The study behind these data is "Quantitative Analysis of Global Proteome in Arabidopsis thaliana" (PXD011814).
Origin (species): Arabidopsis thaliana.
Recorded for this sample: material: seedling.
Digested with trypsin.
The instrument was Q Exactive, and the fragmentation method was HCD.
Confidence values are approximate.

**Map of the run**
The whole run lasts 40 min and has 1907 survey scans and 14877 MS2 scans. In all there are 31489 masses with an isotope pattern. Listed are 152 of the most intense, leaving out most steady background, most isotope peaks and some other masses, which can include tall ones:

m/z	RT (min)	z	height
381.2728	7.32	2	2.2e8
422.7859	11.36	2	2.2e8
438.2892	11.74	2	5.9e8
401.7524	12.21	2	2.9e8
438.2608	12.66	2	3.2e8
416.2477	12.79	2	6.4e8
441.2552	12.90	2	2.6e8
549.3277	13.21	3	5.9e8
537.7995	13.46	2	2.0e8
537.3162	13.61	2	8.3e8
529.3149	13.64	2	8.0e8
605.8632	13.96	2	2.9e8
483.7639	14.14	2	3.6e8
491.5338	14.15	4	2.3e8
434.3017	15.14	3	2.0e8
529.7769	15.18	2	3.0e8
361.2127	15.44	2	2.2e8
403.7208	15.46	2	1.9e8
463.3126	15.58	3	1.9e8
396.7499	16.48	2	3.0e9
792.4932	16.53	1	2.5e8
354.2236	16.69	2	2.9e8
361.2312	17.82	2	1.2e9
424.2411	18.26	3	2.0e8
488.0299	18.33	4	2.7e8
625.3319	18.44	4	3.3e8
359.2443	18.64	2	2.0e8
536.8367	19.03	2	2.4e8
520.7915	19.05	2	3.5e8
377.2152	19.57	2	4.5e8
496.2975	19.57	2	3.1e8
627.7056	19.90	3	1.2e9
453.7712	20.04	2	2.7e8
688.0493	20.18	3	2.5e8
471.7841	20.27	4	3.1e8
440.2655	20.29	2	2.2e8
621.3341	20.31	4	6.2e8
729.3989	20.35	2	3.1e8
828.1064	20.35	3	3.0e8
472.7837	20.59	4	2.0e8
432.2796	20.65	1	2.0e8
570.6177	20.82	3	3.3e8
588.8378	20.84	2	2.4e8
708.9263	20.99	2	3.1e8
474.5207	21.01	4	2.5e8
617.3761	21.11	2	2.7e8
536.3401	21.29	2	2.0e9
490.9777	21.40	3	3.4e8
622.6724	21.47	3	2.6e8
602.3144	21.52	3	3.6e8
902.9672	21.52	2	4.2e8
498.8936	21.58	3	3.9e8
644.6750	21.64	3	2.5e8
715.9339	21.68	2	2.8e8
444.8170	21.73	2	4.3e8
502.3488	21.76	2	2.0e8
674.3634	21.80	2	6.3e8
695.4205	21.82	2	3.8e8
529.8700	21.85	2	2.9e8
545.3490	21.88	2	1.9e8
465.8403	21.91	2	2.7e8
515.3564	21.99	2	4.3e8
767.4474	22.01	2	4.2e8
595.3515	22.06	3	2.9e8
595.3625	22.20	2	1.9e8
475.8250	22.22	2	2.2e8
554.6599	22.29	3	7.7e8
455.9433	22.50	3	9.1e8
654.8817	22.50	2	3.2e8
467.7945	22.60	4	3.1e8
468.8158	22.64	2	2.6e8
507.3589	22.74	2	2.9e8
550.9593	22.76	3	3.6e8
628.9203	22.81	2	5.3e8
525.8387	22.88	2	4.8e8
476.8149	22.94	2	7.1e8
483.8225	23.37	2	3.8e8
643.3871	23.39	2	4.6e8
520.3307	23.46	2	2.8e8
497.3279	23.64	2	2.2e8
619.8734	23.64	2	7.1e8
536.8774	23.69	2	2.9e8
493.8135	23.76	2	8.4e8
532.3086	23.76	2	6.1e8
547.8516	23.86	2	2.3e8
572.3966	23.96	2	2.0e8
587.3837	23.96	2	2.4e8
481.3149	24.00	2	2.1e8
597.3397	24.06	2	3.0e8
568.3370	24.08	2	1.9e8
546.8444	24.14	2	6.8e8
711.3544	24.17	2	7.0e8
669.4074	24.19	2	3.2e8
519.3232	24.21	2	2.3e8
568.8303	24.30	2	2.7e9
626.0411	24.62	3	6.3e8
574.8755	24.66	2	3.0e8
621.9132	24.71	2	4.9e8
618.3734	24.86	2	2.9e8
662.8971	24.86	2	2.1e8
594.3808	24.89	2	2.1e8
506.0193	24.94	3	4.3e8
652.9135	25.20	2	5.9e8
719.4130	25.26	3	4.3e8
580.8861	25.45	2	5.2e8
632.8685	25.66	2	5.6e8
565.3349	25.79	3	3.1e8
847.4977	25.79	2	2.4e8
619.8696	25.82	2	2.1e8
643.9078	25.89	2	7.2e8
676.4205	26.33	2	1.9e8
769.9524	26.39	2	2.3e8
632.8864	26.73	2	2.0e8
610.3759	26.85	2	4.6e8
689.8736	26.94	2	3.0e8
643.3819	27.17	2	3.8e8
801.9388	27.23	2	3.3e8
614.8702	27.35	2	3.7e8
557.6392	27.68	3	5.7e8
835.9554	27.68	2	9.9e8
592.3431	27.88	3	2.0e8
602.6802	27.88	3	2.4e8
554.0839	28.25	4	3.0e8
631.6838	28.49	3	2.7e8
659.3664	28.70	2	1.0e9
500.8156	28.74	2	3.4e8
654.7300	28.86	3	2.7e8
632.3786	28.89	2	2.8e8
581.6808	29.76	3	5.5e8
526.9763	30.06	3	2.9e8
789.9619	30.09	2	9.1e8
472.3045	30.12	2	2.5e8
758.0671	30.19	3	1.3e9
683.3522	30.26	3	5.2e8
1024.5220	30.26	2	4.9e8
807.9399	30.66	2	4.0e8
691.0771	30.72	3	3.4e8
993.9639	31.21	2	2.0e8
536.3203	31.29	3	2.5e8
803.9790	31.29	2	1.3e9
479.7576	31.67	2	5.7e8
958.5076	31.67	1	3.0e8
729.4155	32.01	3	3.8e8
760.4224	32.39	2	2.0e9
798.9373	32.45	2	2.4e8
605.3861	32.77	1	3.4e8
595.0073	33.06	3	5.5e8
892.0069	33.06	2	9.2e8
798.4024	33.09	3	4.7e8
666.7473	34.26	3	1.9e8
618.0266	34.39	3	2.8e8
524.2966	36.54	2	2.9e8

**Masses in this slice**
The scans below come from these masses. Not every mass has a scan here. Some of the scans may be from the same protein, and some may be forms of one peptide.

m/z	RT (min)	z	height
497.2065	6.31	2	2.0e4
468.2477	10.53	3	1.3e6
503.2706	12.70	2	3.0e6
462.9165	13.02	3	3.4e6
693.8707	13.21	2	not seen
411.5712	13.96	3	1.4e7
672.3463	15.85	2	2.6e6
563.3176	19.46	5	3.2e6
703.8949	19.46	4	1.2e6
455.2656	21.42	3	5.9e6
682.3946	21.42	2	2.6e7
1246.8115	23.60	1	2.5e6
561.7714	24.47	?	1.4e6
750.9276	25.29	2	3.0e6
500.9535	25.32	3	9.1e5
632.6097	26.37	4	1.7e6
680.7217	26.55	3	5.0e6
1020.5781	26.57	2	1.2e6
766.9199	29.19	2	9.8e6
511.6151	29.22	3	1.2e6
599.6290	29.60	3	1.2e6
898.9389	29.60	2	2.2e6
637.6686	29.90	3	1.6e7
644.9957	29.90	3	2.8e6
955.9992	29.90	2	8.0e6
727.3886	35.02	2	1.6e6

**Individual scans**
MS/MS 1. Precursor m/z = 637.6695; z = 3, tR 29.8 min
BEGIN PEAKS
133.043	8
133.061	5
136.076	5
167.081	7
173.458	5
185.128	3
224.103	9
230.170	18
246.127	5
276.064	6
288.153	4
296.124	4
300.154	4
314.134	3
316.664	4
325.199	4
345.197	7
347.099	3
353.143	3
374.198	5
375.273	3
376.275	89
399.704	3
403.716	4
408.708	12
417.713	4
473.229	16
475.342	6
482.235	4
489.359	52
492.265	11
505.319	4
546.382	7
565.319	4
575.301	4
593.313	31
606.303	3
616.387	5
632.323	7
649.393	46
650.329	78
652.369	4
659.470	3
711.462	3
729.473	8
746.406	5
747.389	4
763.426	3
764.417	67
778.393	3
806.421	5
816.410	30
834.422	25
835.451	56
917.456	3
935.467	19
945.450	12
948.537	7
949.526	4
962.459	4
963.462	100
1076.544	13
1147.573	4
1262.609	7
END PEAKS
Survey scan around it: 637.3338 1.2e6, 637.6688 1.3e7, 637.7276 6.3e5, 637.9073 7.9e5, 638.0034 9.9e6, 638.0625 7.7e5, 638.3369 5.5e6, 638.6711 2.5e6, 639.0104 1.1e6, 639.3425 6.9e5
ID: [TMT6plex]-DFTGPSELADC[Carbamidomethyl]LK[TMT6plex] (confidence 99%)
Protein: Malate dehydrogenase, chloroplastic (At3g47520, Q9SN86)
Annotation: 133.04: imm(C(cam)), 185.13: int. LA, 230.17: intact tag, 276.06: int. DC[Carbamidomethyl], 296.12: int. PSE-H2O, 300.15: int. LAD, 314.13: int. PSE, 325.20: y3++, 345.20: b1, 347.10: int. ADC[Carbamidomethyl], 374.20: y4-NH3++, 376.28: y1, 489.36: y2, 492.27: b2, 565.32: a3, 575.30: b3-H2O, 593.31: b3, 632.32: b4-H2O, 649.39: y3, 650.33: b4, 746.41: y4-H2O, 747.39: b5, 764.42: y4, 806.42: a6, 816.41: b6-H2O, 834.42: b6, 835.45: y5, 935.47: a7, 945.45: b7-H2O, 948.54: y6, 963.46: b7, 1076.54: b8, 1147.57: b9, 1262.61: b10

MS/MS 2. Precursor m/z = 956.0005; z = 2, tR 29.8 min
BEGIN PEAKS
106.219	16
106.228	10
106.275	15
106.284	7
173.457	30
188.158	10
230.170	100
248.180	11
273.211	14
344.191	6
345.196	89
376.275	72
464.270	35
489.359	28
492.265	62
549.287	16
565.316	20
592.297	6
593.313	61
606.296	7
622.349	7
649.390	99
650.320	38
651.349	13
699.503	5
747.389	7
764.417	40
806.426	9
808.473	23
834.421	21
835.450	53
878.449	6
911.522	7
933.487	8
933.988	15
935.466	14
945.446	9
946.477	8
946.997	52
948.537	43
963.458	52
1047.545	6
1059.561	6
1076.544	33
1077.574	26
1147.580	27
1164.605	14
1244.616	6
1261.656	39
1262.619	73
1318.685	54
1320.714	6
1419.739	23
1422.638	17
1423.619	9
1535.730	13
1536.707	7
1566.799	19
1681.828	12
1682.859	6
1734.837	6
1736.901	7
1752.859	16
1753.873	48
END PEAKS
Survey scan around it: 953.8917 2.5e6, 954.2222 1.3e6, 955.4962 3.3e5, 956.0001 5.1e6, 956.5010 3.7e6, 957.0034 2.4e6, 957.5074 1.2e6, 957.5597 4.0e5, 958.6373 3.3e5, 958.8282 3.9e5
The same neutral mass as scan 1, in a different charge state and at about the same time. The peaks in common include scan 1's b9, b10, y1, y2, y3, y4, y5 and y6.
ID: [TMT6plex]-DFTGPSELADC[Carbamidomethyl]LK[TMT6plex] (confidence 99%)
Protein: Malate dehydrogenase, chloroplastic (At3g47520, Q9SN86)
Annotation: 230.17: intact tag, 345.20: b1, 376.28: y1, 464.27: a2, 489.36: y2, 492.27: b2, 565.32: a3, 593.31: b3, 649.39: y3, 747.39: b5, 764.42: y4, 806.43: a6, 834.42: b6, 835.45: y5, 935.47: a7, 945.45: b7-H2O, 947.00: p-H2O++, 948.54: y6, 963.46: b7, 1059.56: y7-H2O, 1076.54: b8, 1077.57: y7, 1147.58: b9, 1164.61: y8, 1261.66: y9, 1262.62: b10, 1318.69: y10, 1419.74: y11, 1422.64: b11, 1535.73: b12, 1566.80: y12

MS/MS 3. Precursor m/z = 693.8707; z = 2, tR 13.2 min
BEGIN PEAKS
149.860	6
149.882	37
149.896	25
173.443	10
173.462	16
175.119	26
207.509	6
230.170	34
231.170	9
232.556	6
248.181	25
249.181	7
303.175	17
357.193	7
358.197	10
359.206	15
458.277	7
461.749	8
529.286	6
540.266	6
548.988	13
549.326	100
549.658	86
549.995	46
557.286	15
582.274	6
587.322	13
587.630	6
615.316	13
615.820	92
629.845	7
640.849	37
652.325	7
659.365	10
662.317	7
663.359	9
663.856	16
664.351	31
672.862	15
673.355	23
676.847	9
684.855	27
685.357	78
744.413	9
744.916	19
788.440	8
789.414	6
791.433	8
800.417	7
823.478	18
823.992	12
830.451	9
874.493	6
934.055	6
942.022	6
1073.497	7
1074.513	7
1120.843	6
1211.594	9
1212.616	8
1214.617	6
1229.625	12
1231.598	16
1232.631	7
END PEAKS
ID: [TMT6plex]-EVESRPPMGR (confidence 98%)
Protein: Tropinone reductase homolog At2g29360 (SDR, Q9ZW19)
Annotation: 175.12: y1, 230.17: intact tag, 231.17: intact tag iso1, 357.19: y6++, 359.21: b1, 458.28: b2, 540.27: y5-NH3, 557.29: y5, 587.32: b3, 684.86: p-H2O++, 685.36: p-NH3++, 800.42: y7, 830.45: b5, 1212.62: b9

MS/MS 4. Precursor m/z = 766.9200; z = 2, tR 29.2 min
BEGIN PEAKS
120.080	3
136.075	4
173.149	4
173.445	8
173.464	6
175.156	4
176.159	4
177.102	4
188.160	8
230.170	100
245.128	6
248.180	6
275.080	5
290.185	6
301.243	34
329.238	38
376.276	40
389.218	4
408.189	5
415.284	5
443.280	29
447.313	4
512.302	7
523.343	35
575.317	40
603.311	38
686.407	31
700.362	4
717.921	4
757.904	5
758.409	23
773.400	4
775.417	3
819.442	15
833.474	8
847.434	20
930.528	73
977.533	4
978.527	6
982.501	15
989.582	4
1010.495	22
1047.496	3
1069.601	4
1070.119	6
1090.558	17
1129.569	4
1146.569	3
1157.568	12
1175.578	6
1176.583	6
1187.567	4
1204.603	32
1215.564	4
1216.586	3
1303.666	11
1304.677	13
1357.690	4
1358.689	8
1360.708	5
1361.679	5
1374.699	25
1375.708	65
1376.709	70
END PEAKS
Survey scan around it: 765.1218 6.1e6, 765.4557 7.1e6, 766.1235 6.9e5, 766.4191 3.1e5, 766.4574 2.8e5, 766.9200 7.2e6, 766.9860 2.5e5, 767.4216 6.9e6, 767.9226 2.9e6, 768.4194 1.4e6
ID: [TMT6plex]-VNC[Carbamidomethyl]PFYFK[TMT6plex] (confidence 99%)
Protein: Splicing factor U2af small subunit A (U2AF35A, Q9S709) (or a close relative)
Annotation: 120.08: imm(F), 136.08: imm(Y), 230.17: intact tag, 245.13: int. PF, 275.08: int. NC[Carbamidomethyl], 301.24: a1, 329.24: b1, 376.28: y1, 408.19: int. PFY, 415.28: a2, 443.28: b2, 523.34: y2, 575.32: a3, 603.31: b3, 686.41: y3, 700.36: b4, 758.41: p-NH3++, 819.44: a5, 833.47: y4, 847.43: b5, 930.53: y5, 982.50: a6, 1010.50: b6, 1090.56: y6, 1129.57: a7, 1157.57: b7, 1187.57: y7-NH3, 1204.60: y7

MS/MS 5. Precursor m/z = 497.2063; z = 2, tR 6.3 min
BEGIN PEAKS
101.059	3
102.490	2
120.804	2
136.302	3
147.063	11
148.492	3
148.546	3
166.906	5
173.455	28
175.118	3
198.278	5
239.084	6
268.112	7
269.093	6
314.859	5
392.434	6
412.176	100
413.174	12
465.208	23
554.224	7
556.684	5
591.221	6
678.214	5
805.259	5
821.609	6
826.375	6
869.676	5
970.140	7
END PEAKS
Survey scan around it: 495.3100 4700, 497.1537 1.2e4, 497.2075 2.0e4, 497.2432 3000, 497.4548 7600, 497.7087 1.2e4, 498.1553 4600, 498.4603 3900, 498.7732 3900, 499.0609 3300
ID: no confident match

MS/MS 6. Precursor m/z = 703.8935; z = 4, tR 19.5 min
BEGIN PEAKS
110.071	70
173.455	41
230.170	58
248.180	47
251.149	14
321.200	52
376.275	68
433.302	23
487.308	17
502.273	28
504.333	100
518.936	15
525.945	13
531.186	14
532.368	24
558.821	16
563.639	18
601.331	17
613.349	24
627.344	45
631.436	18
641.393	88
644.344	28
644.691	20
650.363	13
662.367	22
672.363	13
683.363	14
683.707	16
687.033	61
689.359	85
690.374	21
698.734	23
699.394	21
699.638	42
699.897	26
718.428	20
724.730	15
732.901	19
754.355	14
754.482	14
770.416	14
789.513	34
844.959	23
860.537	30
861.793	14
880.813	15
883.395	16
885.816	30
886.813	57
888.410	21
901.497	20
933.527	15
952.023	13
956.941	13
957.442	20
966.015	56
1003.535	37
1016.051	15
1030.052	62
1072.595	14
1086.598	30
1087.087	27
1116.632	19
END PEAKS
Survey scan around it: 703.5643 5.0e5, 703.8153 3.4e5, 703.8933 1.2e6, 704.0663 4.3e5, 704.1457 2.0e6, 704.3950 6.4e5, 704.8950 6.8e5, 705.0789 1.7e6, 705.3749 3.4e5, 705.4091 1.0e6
ID: [TMT6plex]-HEEEEHK[TMT6plex]PTLLEQLHQK[TMT6plex] (confidence 99%)
Protein: Dehydrin ERD10 (ERD10, P42759)
Annotation: 110.07: imm(H), 230.17: intact tag, 251.15: int. LH, 321.20: y3++, 376.28: y1, 487.31: y2-NH3, 504.33: y2, 525.95: b9+++, 563.64: b10+++, 601.33: b11+++, 641.39: y3, 644.34: b12+++, 687.03: b13+++, 689.36: b7++, 699.39: p-H2O++++, 699.64: p-NH3++++, 718.43: y10++, 724.73: b14+++, 754.36: b4, 754.48: y4, 770.42: b15+++, 844.96: b10++, 883.40: b5, 901.50: b11++, 966.02: b12++, 1030.05: b13++, 1086.60: b14++

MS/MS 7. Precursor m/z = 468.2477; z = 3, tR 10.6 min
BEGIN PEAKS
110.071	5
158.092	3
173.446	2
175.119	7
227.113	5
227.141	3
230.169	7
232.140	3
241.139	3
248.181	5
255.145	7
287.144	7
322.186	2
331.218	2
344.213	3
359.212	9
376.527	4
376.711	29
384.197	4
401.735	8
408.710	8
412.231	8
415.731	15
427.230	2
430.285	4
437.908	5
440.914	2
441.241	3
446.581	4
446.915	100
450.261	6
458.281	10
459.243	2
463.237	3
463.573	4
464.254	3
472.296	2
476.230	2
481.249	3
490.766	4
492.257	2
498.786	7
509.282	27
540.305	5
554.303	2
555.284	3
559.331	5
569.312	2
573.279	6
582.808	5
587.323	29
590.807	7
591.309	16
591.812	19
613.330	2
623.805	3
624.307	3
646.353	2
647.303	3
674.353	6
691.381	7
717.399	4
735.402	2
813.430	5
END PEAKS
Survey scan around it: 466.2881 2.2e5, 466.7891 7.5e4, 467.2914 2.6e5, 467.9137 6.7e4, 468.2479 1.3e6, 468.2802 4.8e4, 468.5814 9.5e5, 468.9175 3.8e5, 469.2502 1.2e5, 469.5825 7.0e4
Against scan 3, the neutral mass is about 15.99 Da heavier. Recurring here: scan 3's b1, b2, b3 and y1. Shifted by that mass: that scan's y5 to 573.28.
ID: [TMT6plex]-EVESRPPM[Oxidation]GR (confidence 99%)
Protein: Tropinone reductase homolog At2g29360 (SDR, Q9ZW19)
Annotation: 158.09: y1-NH3, 175.12: y1, 230.17: intact tag, 232.14: y2, 255.15: y5-CH4SO++, 287.14: y5++, 331.22: a1, 359.21: b1, 376.71: y7-CH4SO++, 408.71: y7++, 412.23: y4-CH4SO, 415.73: b5++, 430.29: a2, 446.92: p-CH4SO+++, 458.28: b2, 464.25: b6++, 476.23: y4, 509.28: y5-CH4SO, 559.33: a3, 569.31: b3-H2O, 573.28: y5, 587.32: b3, 674.35: b4, 813.43: b5-NH3

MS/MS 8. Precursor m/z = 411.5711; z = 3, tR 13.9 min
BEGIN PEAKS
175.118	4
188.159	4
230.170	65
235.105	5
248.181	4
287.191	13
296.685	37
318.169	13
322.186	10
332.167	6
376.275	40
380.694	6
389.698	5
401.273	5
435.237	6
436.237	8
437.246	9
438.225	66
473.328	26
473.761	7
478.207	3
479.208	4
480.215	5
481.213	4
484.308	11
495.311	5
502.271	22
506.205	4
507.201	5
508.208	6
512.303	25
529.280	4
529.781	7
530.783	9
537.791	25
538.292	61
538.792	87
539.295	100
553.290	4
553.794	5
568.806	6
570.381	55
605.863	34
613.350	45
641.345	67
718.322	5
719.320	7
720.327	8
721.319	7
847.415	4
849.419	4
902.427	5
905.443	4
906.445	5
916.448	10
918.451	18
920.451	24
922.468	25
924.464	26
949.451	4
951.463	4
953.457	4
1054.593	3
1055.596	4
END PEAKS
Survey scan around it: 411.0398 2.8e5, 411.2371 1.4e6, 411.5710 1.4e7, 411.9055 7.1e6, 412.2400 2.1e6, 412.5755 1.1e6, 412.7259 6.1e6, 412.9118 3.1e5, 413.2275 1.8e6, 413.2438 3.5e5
ID: no reliable match

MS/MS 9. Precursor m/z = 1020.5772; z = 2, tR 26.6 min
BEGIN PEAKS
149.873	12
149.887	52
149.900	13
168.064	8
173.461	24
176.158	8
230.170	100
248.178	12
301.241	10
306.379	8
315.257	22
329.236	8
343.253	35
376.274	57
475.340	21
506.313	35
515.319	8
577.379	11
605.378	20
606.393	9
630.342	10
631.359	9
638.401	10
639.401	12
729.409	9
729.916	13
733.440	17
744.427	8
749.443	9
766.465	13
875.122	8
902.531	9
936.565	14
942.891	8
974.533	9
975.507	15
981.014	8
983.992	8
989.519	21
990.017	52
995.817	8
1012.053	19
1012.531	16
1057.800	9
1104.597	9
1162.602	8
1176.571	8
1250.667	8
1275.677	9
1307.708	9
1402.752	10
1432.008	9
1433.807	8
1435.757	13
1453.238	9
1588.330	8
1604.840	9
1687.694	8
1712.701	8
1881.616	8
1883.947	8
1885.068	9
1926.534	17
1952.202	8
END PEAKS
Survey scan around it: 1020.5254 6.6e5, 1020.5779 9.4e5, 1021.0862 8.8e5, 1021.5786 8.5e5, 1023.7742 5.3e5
ID: [TMT6plex]-IYVQGGQEGIQYVK[TMT6plex] (confidence 99%)
Protein: Jacalin-related lectin 4 (JAL4, Q9LQ31)
Annotation: 230.17: intact tag, 315.26: a1, 343.25: b1, 376.27: y1, 475.34: y2, 506.31: b2, 577.38: a3, 605.38: b3, 638.40: y3, 733.44: b4, 749.44: y4-NH3, 766.47: y4, 936.57: y6, 1012.05: p-NH3++, 1104.60: b8, 1250.67: y9, 1307.71: y10, 1402.75: b11, 1435.76: y11

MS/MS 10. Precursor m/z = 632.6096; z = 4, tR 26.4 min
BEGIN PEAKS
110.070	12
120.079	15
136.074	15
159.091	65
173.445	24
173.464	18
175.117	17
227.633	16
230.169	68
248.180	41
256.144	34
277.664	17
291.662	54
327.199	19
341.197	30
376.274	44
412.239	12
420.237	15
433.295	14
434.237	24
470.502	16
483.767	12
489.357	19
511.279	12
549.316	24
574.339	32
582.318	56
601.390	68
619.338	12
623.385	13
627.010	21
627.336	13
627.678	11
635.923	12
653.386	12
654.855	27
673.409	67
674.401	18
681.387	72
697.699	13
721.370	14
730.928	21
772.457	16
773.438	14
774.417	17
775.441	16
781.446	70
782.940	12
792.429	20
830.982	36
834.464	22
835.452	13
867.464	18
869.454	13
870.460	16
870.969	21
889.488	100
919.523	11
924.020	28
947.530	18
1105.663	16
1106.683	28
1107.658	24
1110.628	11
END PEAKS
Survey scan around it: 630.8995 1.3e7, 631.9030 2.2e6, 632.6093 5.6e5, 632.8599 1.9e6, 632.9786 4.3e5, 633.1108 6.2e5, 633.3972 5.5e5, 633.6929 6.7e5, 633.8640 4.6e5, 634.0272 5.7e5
ID: [TMT6plex]-SHGAVWVTDK[TMT6plex]VPTGAIQFR (confidence 99%)
Protein: Expansin-like A1 (EXLA1, Q9LZT4)
Annotation: 110.07: imm(H), 120.08: imm(F), 159.09: imm(W), 175.12: y1, 227.63: b2++, 230.17: intact tag, 256.14: b3++, 291.66: b4++, 341.20: b5++, 434.24: b6++, 483.77: b7++, 511.28: b3, 574.34: int. TDK[TMT6plex], 582.32: b4, 653.39: a5, 673.41: y10++, 681.39: b5, 730.93: y11++, 774.42: y7-H2O, 781.45: y12++, 792.43: y7, 830.98: y13++, 867.46: b6, 889.49: y8, 924.02: y14++, 947.53: b14++

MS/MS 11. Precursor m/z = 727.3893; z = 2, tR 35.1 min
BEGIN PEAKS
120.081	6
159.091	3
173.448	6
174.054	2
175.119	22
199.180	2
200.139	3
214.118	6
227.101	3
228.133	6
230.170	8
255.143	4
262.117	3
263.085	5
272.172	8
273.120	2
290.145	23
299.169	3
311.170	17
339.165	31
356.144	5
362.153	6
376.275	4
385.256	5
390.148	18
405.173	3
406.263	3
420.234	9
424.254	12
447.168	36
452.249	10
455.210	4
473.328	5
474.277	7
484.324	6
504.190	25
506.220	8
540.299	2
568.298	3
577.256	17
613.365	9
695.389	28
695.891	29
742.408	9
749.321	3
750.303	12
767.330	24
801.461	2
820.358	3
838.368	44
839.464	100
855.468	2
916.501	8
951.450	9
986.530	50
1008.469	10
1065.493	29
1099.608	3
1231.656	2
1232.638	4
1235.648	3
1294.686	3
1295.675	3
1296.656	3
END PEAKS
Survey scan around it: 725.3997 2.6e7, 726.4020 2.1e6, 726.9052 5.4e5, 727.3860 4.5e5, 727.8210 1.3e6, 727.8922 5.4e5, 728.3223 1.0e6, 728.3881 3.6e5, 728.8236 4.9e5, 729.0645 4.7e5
ID: [TMT6plex]-M[Oxidation]FELVDWLR (confidence 90%)
Protein: Probable acyl-CoA dehydrogenase IBR3 (IBR3, Q8RWZ3)
Annotation: 120.08: imm(F), 159.09: imm(W), 175.12: y1, 230.17: intact tag, 474.28: y3, 695.39: p-CH4SO++, 695.89: p-CH4SO++ iso1, 801.46: y6, 916.50: b6-CH4SO

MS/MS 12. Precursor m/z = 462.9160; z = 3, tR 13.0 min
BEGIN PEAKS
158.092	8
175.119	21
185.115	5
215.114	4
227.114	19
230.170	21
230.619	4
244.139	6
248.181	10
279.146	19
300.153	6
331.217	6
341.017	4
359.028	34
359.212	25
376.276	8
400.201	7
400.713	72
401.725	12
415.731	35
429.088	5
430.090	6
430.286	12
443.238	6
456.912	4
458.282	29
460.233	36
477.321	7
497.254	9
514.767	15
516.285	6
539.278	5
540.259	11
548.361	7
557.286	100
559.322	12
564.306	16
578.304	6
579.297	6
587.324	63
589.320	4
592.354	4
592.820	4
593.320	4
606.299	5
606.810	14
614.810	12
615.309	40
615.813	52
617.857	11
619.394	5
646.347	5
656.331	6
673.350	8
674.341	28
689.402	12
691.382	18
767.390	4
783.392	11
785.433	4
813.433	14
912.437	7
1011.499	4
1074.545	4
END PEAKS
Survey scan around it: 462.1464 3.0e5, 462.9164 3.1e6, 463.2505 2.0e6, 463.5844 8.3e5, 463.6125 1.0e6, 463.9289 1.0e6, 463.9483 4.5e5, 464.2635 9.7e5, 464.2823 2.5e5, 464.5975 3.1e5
The same neutral mass as scan 3, at another charge and at about the same time. The peaks in common include that scan's b1, b2, b3, y1 and y5.
ID: [TMT6plex]-EVESRPPMGR (confidence 99%)
Protein: Tropinone reductase homolog At2g29360 (SDR, Q9ZW19)
Annotation: 158.09: y1-NH3, 175.12: y1, 215.11: y2-NH3, 230.17: intact tag, 230.62: y4++, 244.14: int. SR, 279.15: y5++, 331.22: a1, 359.21: b1, 400.71: y7++, 415.73: b5++, 430.29: a2, 456.91: p-H2O+++, 458.28: b2, 460.23: y4, 514.77: y9++, 540.26: y5-NH3, 557.29: y5, 559.32: a3, 578.30: b8++, 587.32: b3, 606.81: b9++, 783.39: y7-NH3, 813.43: b5-NH3, 912.44: y8-NH3, 1011.50: y9-NH3

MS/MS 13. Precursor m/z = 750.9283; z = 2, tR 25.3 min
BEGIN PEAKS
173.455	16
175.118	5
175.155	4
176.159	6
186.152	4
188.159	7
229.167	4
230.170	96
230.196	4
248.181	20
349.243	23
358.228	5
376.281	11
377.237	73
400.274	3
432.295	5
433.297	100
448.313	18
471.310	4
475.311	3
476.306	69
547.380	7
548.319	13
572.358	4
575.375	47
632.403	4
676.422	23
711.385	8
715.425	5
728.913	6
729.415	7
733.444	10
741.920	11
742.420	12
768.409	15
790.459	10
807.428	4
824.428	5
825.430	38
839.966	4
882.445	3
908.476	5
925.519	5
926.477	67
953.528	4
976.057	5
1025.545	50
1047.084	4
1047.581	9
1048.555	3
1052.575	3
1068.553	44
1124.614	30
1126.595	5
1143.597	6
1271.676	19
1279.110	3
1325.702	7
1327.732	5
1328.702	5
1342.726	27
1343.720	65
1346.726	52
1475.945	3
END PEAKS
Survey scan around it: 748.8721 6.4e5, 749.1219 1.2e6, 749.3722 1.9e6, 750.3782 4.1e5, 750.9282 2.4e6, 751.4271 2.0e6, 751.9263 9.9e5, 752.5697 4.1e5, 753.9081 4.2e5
ID: [TMT6plex]-FVVTGGYDGK[TMT6plex] (confidence 99%)
Protein: Expansin-like A1 (EXLA1, Q9LZT4)
Annotation: 230.17: intact tag, 349.24: a1, 377.24: b1, 433.30: y2, 448.31: a2, 476.31: b2, 547.38: a3, 548.32: y3, 575.38: b3, 676.42: b4, 711.39: y4, 733.44: b5, 741.92: p-H2O++, 742.42: p-H2O++ iso1, 768.41: y5, 790.46: b6, 825.43: y6, 926.48: y7, 953.53: b7, 1025.55: y8, 1068.55: b8, 1124.61: y9

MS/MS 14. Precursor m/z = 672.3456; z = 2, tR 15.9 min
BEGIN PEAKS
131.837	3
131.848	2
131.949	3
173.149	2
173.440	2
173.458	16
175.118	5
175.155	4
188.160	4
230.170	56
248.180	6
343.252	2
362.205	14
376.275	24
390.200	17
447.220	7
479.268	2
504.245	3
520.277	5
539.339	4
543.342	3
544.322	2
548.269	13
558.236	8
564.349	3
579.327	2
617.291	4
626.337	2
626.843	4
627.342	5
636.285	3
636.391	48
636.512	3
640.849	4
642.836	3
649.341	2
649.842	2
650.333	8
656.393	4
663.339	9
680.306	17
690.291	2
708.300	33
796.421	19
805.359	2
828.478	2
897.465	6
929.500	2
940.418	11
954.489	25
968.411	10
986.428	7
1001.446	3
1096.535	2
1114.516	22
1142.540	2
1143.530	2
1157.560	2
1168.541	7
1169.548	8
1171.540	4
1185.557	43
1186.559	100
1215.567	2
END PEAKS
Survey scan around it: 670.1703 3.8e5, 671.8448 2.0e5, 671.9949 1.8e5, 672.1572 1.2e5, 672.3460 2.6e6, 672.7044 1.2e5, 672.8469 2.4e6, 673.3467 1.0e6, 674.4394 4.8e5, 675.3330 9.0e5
ID: [TMT6plex]-C[Carbamidomethyl]GTC[Carbamidomethyl]PYK[TMT6plex] (confidence 99%)
Protein: Anamorsin homolog (At5g18400, Q8L7Z3)
Annotation: 230.17: intact tag, 362.21: a1, 376.28: y1, 390.20: b1, 447.22: b2, 520.28: a3, 539.34: y2, 548.27: b3, 636.39: y3, 663.34: p-H2O++, 680.31: a4, 690.29: b4-H2O, 708.30: b4, 796.42: y4, 805.36: b5, 897.47: y5, 940.42: a6, 954.49: y6, 968.41: b6

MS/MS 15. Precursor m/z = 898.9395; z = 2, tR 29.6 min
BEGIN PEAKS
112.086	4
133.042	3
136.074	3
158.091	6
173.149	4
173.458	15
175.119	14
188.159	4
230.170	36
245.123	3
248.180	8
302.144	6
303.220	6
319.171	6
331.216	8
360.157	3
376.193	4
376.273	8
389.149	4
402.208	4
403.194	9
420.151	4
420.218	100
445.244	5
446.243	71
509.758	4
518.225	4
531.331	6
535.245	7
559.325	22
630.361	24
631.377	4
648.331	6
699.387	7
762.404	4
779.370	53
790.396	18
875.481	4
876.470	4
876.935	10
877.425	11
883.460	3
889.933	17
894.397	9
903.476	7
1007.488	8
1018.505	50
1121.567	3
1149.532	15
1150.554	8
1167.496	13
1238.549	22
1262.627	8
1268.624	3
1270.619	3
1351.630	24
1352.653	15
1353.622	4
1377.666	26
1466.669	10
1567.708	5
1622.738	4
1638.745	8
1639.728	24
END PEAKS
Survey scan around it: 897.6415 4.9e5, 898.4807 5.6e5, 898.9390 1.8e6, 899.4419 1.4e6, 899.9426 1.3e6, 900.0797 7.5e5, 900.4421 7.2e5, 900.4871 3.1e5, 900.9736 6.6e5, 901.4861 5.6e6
ID: [TMT6plex]-TDIAC[Carbamidomethyl]LDMLDTGSR (confidence 99%)
Protein: hypothetical protein (AXX17_At3g48390, A0A384LEC5)
Annotation: 112.09: imm(R-NH3), 133.04: imm(C(cam)), 158.09: y1-NH3, 175.12: y1, 230.17: intact tag, 245.12: y2-NH3, 302.14: y3-NH3, 303.22: a1, 319.17: y3, 331.22: b1, 360.16: int. LDM, 389.15: int. C[Carbamidomethyl]LD, 402.21: y4-H2O, 403.19: y4-NH3, 420.22: y4, 446.24: b2, 518.23: y5-NH3, 531.33: a3, 535.25: y5, 559.33: b3, 630.36: b4, 648.33: y6, 762.40: a5, 779.37: y7, 790.40: b5, 875.48: a6, 889.93: p-H2O++, 894.40: y8, 903.48: b6, 1007.49: y9, 1018.51: b7, 1149.53: b8, 1167.50: y10, 1238.55: y11, 1262.63: b9, 1351.63: y12, 1377.67: b10, 1466.67: y13, 1622.74: b13

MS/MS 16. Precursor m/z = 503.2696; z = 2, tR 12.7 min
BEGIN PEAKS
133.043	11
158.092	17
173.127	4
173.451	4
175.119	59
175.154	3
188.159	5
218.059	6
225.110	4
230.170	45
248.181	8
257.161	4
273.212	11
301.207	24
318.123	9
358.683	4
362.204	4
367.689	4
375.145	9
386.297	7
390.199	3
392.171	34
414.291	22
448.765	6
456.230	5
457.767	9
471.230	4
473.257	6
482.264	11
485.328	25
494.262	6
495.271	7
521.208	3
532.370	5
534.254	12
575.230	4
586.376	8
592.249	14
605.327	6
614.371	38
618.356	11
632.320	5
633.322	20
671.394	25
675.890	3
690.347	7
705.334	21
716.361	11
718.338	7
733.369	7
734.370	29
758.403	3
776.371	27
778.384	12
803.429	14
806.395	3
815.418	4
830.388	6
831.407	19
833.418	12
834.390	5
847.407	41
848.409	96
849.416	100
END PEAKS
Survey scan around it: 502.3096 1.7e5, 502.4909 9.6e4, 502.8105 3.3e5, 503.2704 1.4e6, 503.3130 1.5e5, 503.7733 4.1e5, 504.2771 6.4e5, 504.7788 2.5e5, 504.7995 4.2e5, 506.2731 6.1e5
ID: [TMT6plex]-AIAEGC[Carbamidomethyl]R (confidence 99%)
Protein: GRR1-like protein 1 (GRH1, Q9ZR12)
Annotation: 133.04: imm(C(cam)), 158.09: y1-NH3, 175.12: y1, 230.17: intact tag, 273.21: a1, 301.21: b1, 318.12: y2-NH3, 375.15: y3-NH3, 386.30: a2, 392.17: y3, 414.29: b2, 485.33: b3, 494.26: p-H2O++, 521.21: y4, 586.38: a4, 592.25: y5, 614.37: b4, 671.39: b5, 705.33: y6

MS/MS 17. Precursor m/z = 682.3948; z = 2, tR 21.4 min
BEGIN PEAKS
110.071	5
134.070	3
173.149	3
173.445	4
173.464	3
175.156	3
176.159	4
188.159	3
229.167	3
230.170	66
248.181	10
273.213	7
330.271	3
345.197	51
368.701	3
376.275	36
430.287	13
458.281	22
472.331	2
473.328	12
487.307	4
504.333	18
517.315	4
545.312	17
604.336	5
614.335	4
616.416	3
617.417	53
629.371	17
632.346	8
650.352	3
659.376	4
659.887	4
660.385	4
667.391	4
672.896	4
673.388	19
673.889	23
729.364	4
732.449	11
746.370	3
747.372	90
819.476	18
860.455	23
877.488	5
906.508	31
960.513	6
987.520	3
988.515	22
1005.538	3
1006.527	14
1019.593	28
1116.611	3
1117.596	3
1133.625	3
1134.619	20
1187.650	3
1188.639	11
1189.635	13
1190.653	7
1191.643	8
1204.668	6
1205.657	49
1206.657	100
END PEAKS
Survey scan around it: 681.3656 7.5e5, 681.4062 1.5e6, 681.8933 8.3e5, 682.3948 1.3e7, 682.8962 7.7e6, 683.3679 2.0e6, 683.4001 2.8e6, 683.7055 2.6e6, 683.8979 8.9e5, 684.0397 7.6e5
ID: [TMT6plex]-DLSSDLQK[TMT6plex] (confidence 99%)
Protein: Ribosome-recycling factor, chloroplastic (RRF, Q9M1X0)
Annotation: 230.17: intact tag, 345.20: b1, 376.28: y1, 430.29: a2, 458.28: b2, 487.31: y2-NH3, 504.33: y2, 517.32: a3, 545.31: b3, 614.34: b4-H2O, 617.42: y3, 632.35: b4, 673.39: p-H2O++, 673.89: p-H2O++ iso1, 729.36: b5-H2O, 732.45: y4, 747.37: b5, 819.48: y5, 860.46: b6, 906.51: y6, 960.51: a7, 988.52: b7, 1019.59: y7

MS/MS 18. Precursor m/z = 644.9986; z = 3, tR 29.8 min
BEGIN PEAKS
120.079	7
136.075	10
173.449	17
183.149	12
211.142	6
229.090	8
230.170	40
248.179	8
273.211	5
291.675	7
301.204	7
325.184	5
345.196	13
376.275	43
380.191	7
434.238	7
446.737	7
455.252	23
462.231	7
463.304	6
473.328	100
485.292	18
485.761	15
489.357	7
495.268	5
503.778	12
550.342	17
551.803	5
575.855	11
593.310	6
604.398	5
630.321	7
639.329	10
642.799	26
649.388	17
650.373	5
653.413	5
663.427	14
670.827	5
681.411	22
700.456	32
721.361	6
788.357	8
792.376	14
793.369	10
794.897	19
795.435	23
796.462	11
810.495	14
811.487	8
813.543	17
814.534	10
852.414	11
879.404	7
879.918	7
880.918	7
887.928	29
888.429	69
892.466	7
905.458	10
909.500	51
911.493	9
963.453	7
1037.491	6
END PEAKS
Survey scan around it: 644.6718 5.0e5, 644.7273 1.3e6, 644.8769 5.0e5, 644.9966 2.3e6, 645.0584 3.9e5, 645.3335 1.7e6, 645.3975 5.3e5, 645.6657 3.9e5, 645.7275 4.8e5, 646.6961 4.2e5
Compared with scan 1, this peptide measures about 21.99 Da heavier. Shared peaks include scan 1's b1, b3, b7, y1, y2 and y3.
ID: [TMT6plex]-DFTGPSELADC[Carbamidomethyl]LK[TMT6plex] with a sodium ion in place of a proton (+21.982 Da) (unlocalised) (confidence 90%)
Protein: Malate dehydrogenase, chloroplastic (At3g47520, Q9SN86)
Annotation: 120.08: imm(F), 230.17: intact tag, 345.20: b1, 376.28: y1, 485.76: y6++, 489.36: y2, 593.31: b3, 649.39: y3, 670.83: y10++, 721.36: y11++, 794.90: y12++, 963.45: b7

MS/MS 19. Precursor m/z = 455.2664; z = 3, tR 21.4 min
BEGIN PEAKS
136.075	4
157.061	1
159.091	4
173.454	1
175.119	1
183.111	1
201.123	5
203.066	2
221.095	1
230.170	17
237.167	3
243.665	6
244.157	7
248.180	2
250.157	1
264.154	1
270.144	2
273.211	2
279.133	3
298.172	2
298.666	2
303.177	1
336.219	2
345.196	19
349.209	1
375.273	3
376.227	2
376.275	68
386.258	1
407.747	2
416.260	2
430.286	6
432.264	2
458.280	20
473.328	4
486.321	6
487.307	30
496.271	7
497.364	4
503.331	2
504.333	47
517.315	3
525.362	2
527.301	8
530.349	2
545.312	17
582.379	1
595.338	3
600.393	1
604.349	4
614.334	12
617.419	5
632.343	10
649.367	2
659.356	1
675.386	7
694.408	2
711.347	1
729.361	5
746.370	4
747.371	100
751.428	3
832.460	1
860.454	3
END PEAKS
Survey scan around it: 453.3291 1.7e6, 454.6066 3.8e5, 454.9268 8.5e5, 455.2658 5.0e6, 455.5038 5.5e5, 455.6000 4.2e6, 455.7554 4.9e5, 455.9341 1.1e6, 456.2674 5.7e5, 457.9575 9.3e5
The same neutral mass as scan 17, in a different charge state and at about the same time. Recurring here: scan 17's b2, b3, b4, b5, b6, y1, y2 and y3.
ID: [TMT6plex]-DLSSDLQK[TMT6plex] (confidence 99%)
Protein: Ribosome-recycling factor, chloroplastic (RRF, Q9M1X0)
Annotation: 183.11: int. LS-H2O, 201.12: int. LS, 203.07: int. SD, 230.17: intact tag, 244.16: y2-NH3++, 345.20: b1, 376.28: y1, 430.29: a2, 458.28: b2, 486.32: y2-H2O, 487.31: y2-NH3, 504.33: y2, 517.32: a3, 527.30: b3-H2O, 545.31: b3, 600.39: y3-NH3, 604.35: a4, 614.33: b4-H2O, 617.42: y3, 632.34: b4, 729.36: b5-H2O, 747.37: b5, 832.46: a6, 860.45: b6

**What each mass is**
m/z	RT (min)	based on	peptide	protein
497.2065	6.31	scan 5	unassigned	-
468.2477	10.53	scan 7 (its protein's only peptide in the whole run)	[TMT6plex]-EVESRPPM[Oxidation]GR	SDR (rests on one peptide)
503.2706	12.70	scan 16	[TMT6plex]-AIAEGC[Carbamidomethyl]R	GRH1
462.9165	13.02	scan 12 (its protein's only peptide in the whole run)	[TMT6plex]-EVESRPPMGR	SDR (rests on one peptide)
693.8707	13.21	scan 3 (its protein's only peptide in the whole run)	[TMT6plex]-EVESRPPMGR	SDR (rests on one peptide)
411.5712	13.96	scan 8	unassigned	-
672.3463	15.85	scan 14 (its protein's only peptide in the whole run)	[TMT6plex]-C[Carbamidomethyl]GTC[Carbamidomethyl]PYK[TMT6plex]	At5g18400 (rests on one peptide)
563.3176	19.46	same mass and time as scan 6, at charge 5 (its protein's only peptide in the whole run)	[TMT6plex]-HEEEEHK[TMT6plex]PTLLEQLHQK[TMT6plex]	ERD10 (rests on one peptide)
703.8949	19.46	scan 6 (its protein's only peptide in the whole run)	[TMT6plex]-HEEEEHK[TMT6plex]PTLLEQLHQK[TMT6plex]	ERD10 (rests on one peptide)
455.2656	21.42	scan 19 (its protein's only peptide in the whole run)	[TMT6plex]-DLSSDLQK[TMT6plex]	RRF (rests on one peptide)
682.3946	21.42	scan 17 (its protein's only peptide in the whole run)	[TMT6plex]-DLSSDLQK[TMT6plex]	RRF (rests on one peptide)
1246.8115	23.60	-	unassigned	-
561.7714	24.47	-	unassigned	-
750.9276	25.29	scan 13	[TMT6plex]-FVVTGGYDGK[TMT6plex]	EXLA1
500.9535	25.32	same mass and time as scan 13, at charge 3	[TMT6plex]-FVVTGGYDGK[TMT6plex]	EXLA1
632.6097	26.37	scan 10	[TMT6plex]-SHGAVWVTDK[TMT6plex]VPTGAIQFR	EXLA1
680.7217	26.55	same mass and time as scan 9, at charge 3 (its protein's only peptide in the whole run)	[TMT6plex]-IYVQGGQEGIQYVK[TMT6plex]	JAL4 (rests on one peptide)
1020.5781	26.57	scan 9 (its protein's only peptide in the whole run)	[TMT6plex]-IYVQGGQEGIQYVK[TMT6plex]	JAL4 (rests on one peptide)
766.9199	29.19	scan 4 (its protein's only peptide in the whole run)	[TMT6plex]-VNC[Carbamidomethyl]PFYFK[TMT6plex]	U2AF35A (or a close relative) (rests on one peptide)
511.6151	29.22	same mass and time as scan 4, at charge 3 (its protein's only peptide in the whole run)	[TMT6plex]-VNC[Carbamidomethyl]PFYFK[TMT6plex]	U2AF35A (or a close relative) (rests on one peptide)
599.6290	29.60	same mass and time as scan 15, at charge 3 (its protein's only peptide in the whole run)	[TMT6plex]-TDIAC[Carbamidomethyl]LDMLDTGSR	hypothetical protein (A0A384LEC5) (rests on one peptide)
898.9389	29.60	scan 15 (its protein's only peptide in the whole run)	[TMT6plex]-TDIAC[Carbamidomethyl]LDMLDTGSR	hypothetical protein (A0A384LEC5) (rests on one peptide)
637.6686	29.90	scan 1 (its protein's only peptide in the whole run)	[TMT6plex]-DFTGPSELADC[Carbamidomethyl]LK[TMT6plex]	At3g47520 (rests on one peptide)
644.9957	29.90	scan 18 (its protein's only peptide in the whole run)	[TMT6plex]-DFTGPSELADC[Carbamidomethyl]LK[TMT6plex] + a sodium ion in place of a proton (+21.982 Da) (site open)	At3g47520 (rests on one peptide)
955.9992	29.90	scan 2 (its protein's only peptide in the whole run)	[TMT6plex]-DFTGPSELADC[Carbamidomethyl]LK[TMT6plex]	At3g47520 (rests on one peptide)
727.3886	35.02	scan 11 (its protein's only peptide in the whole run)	[TMT6plex]-M[Oxidation]FELVDWLR	IBR3 (rests on one peptide)

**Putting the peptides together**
- Scans 10 and 13: 2 peptides of Expansin-like A1 (EXLA1, Q9LZT4). These scans cover residues 196-224 of its 265 residues.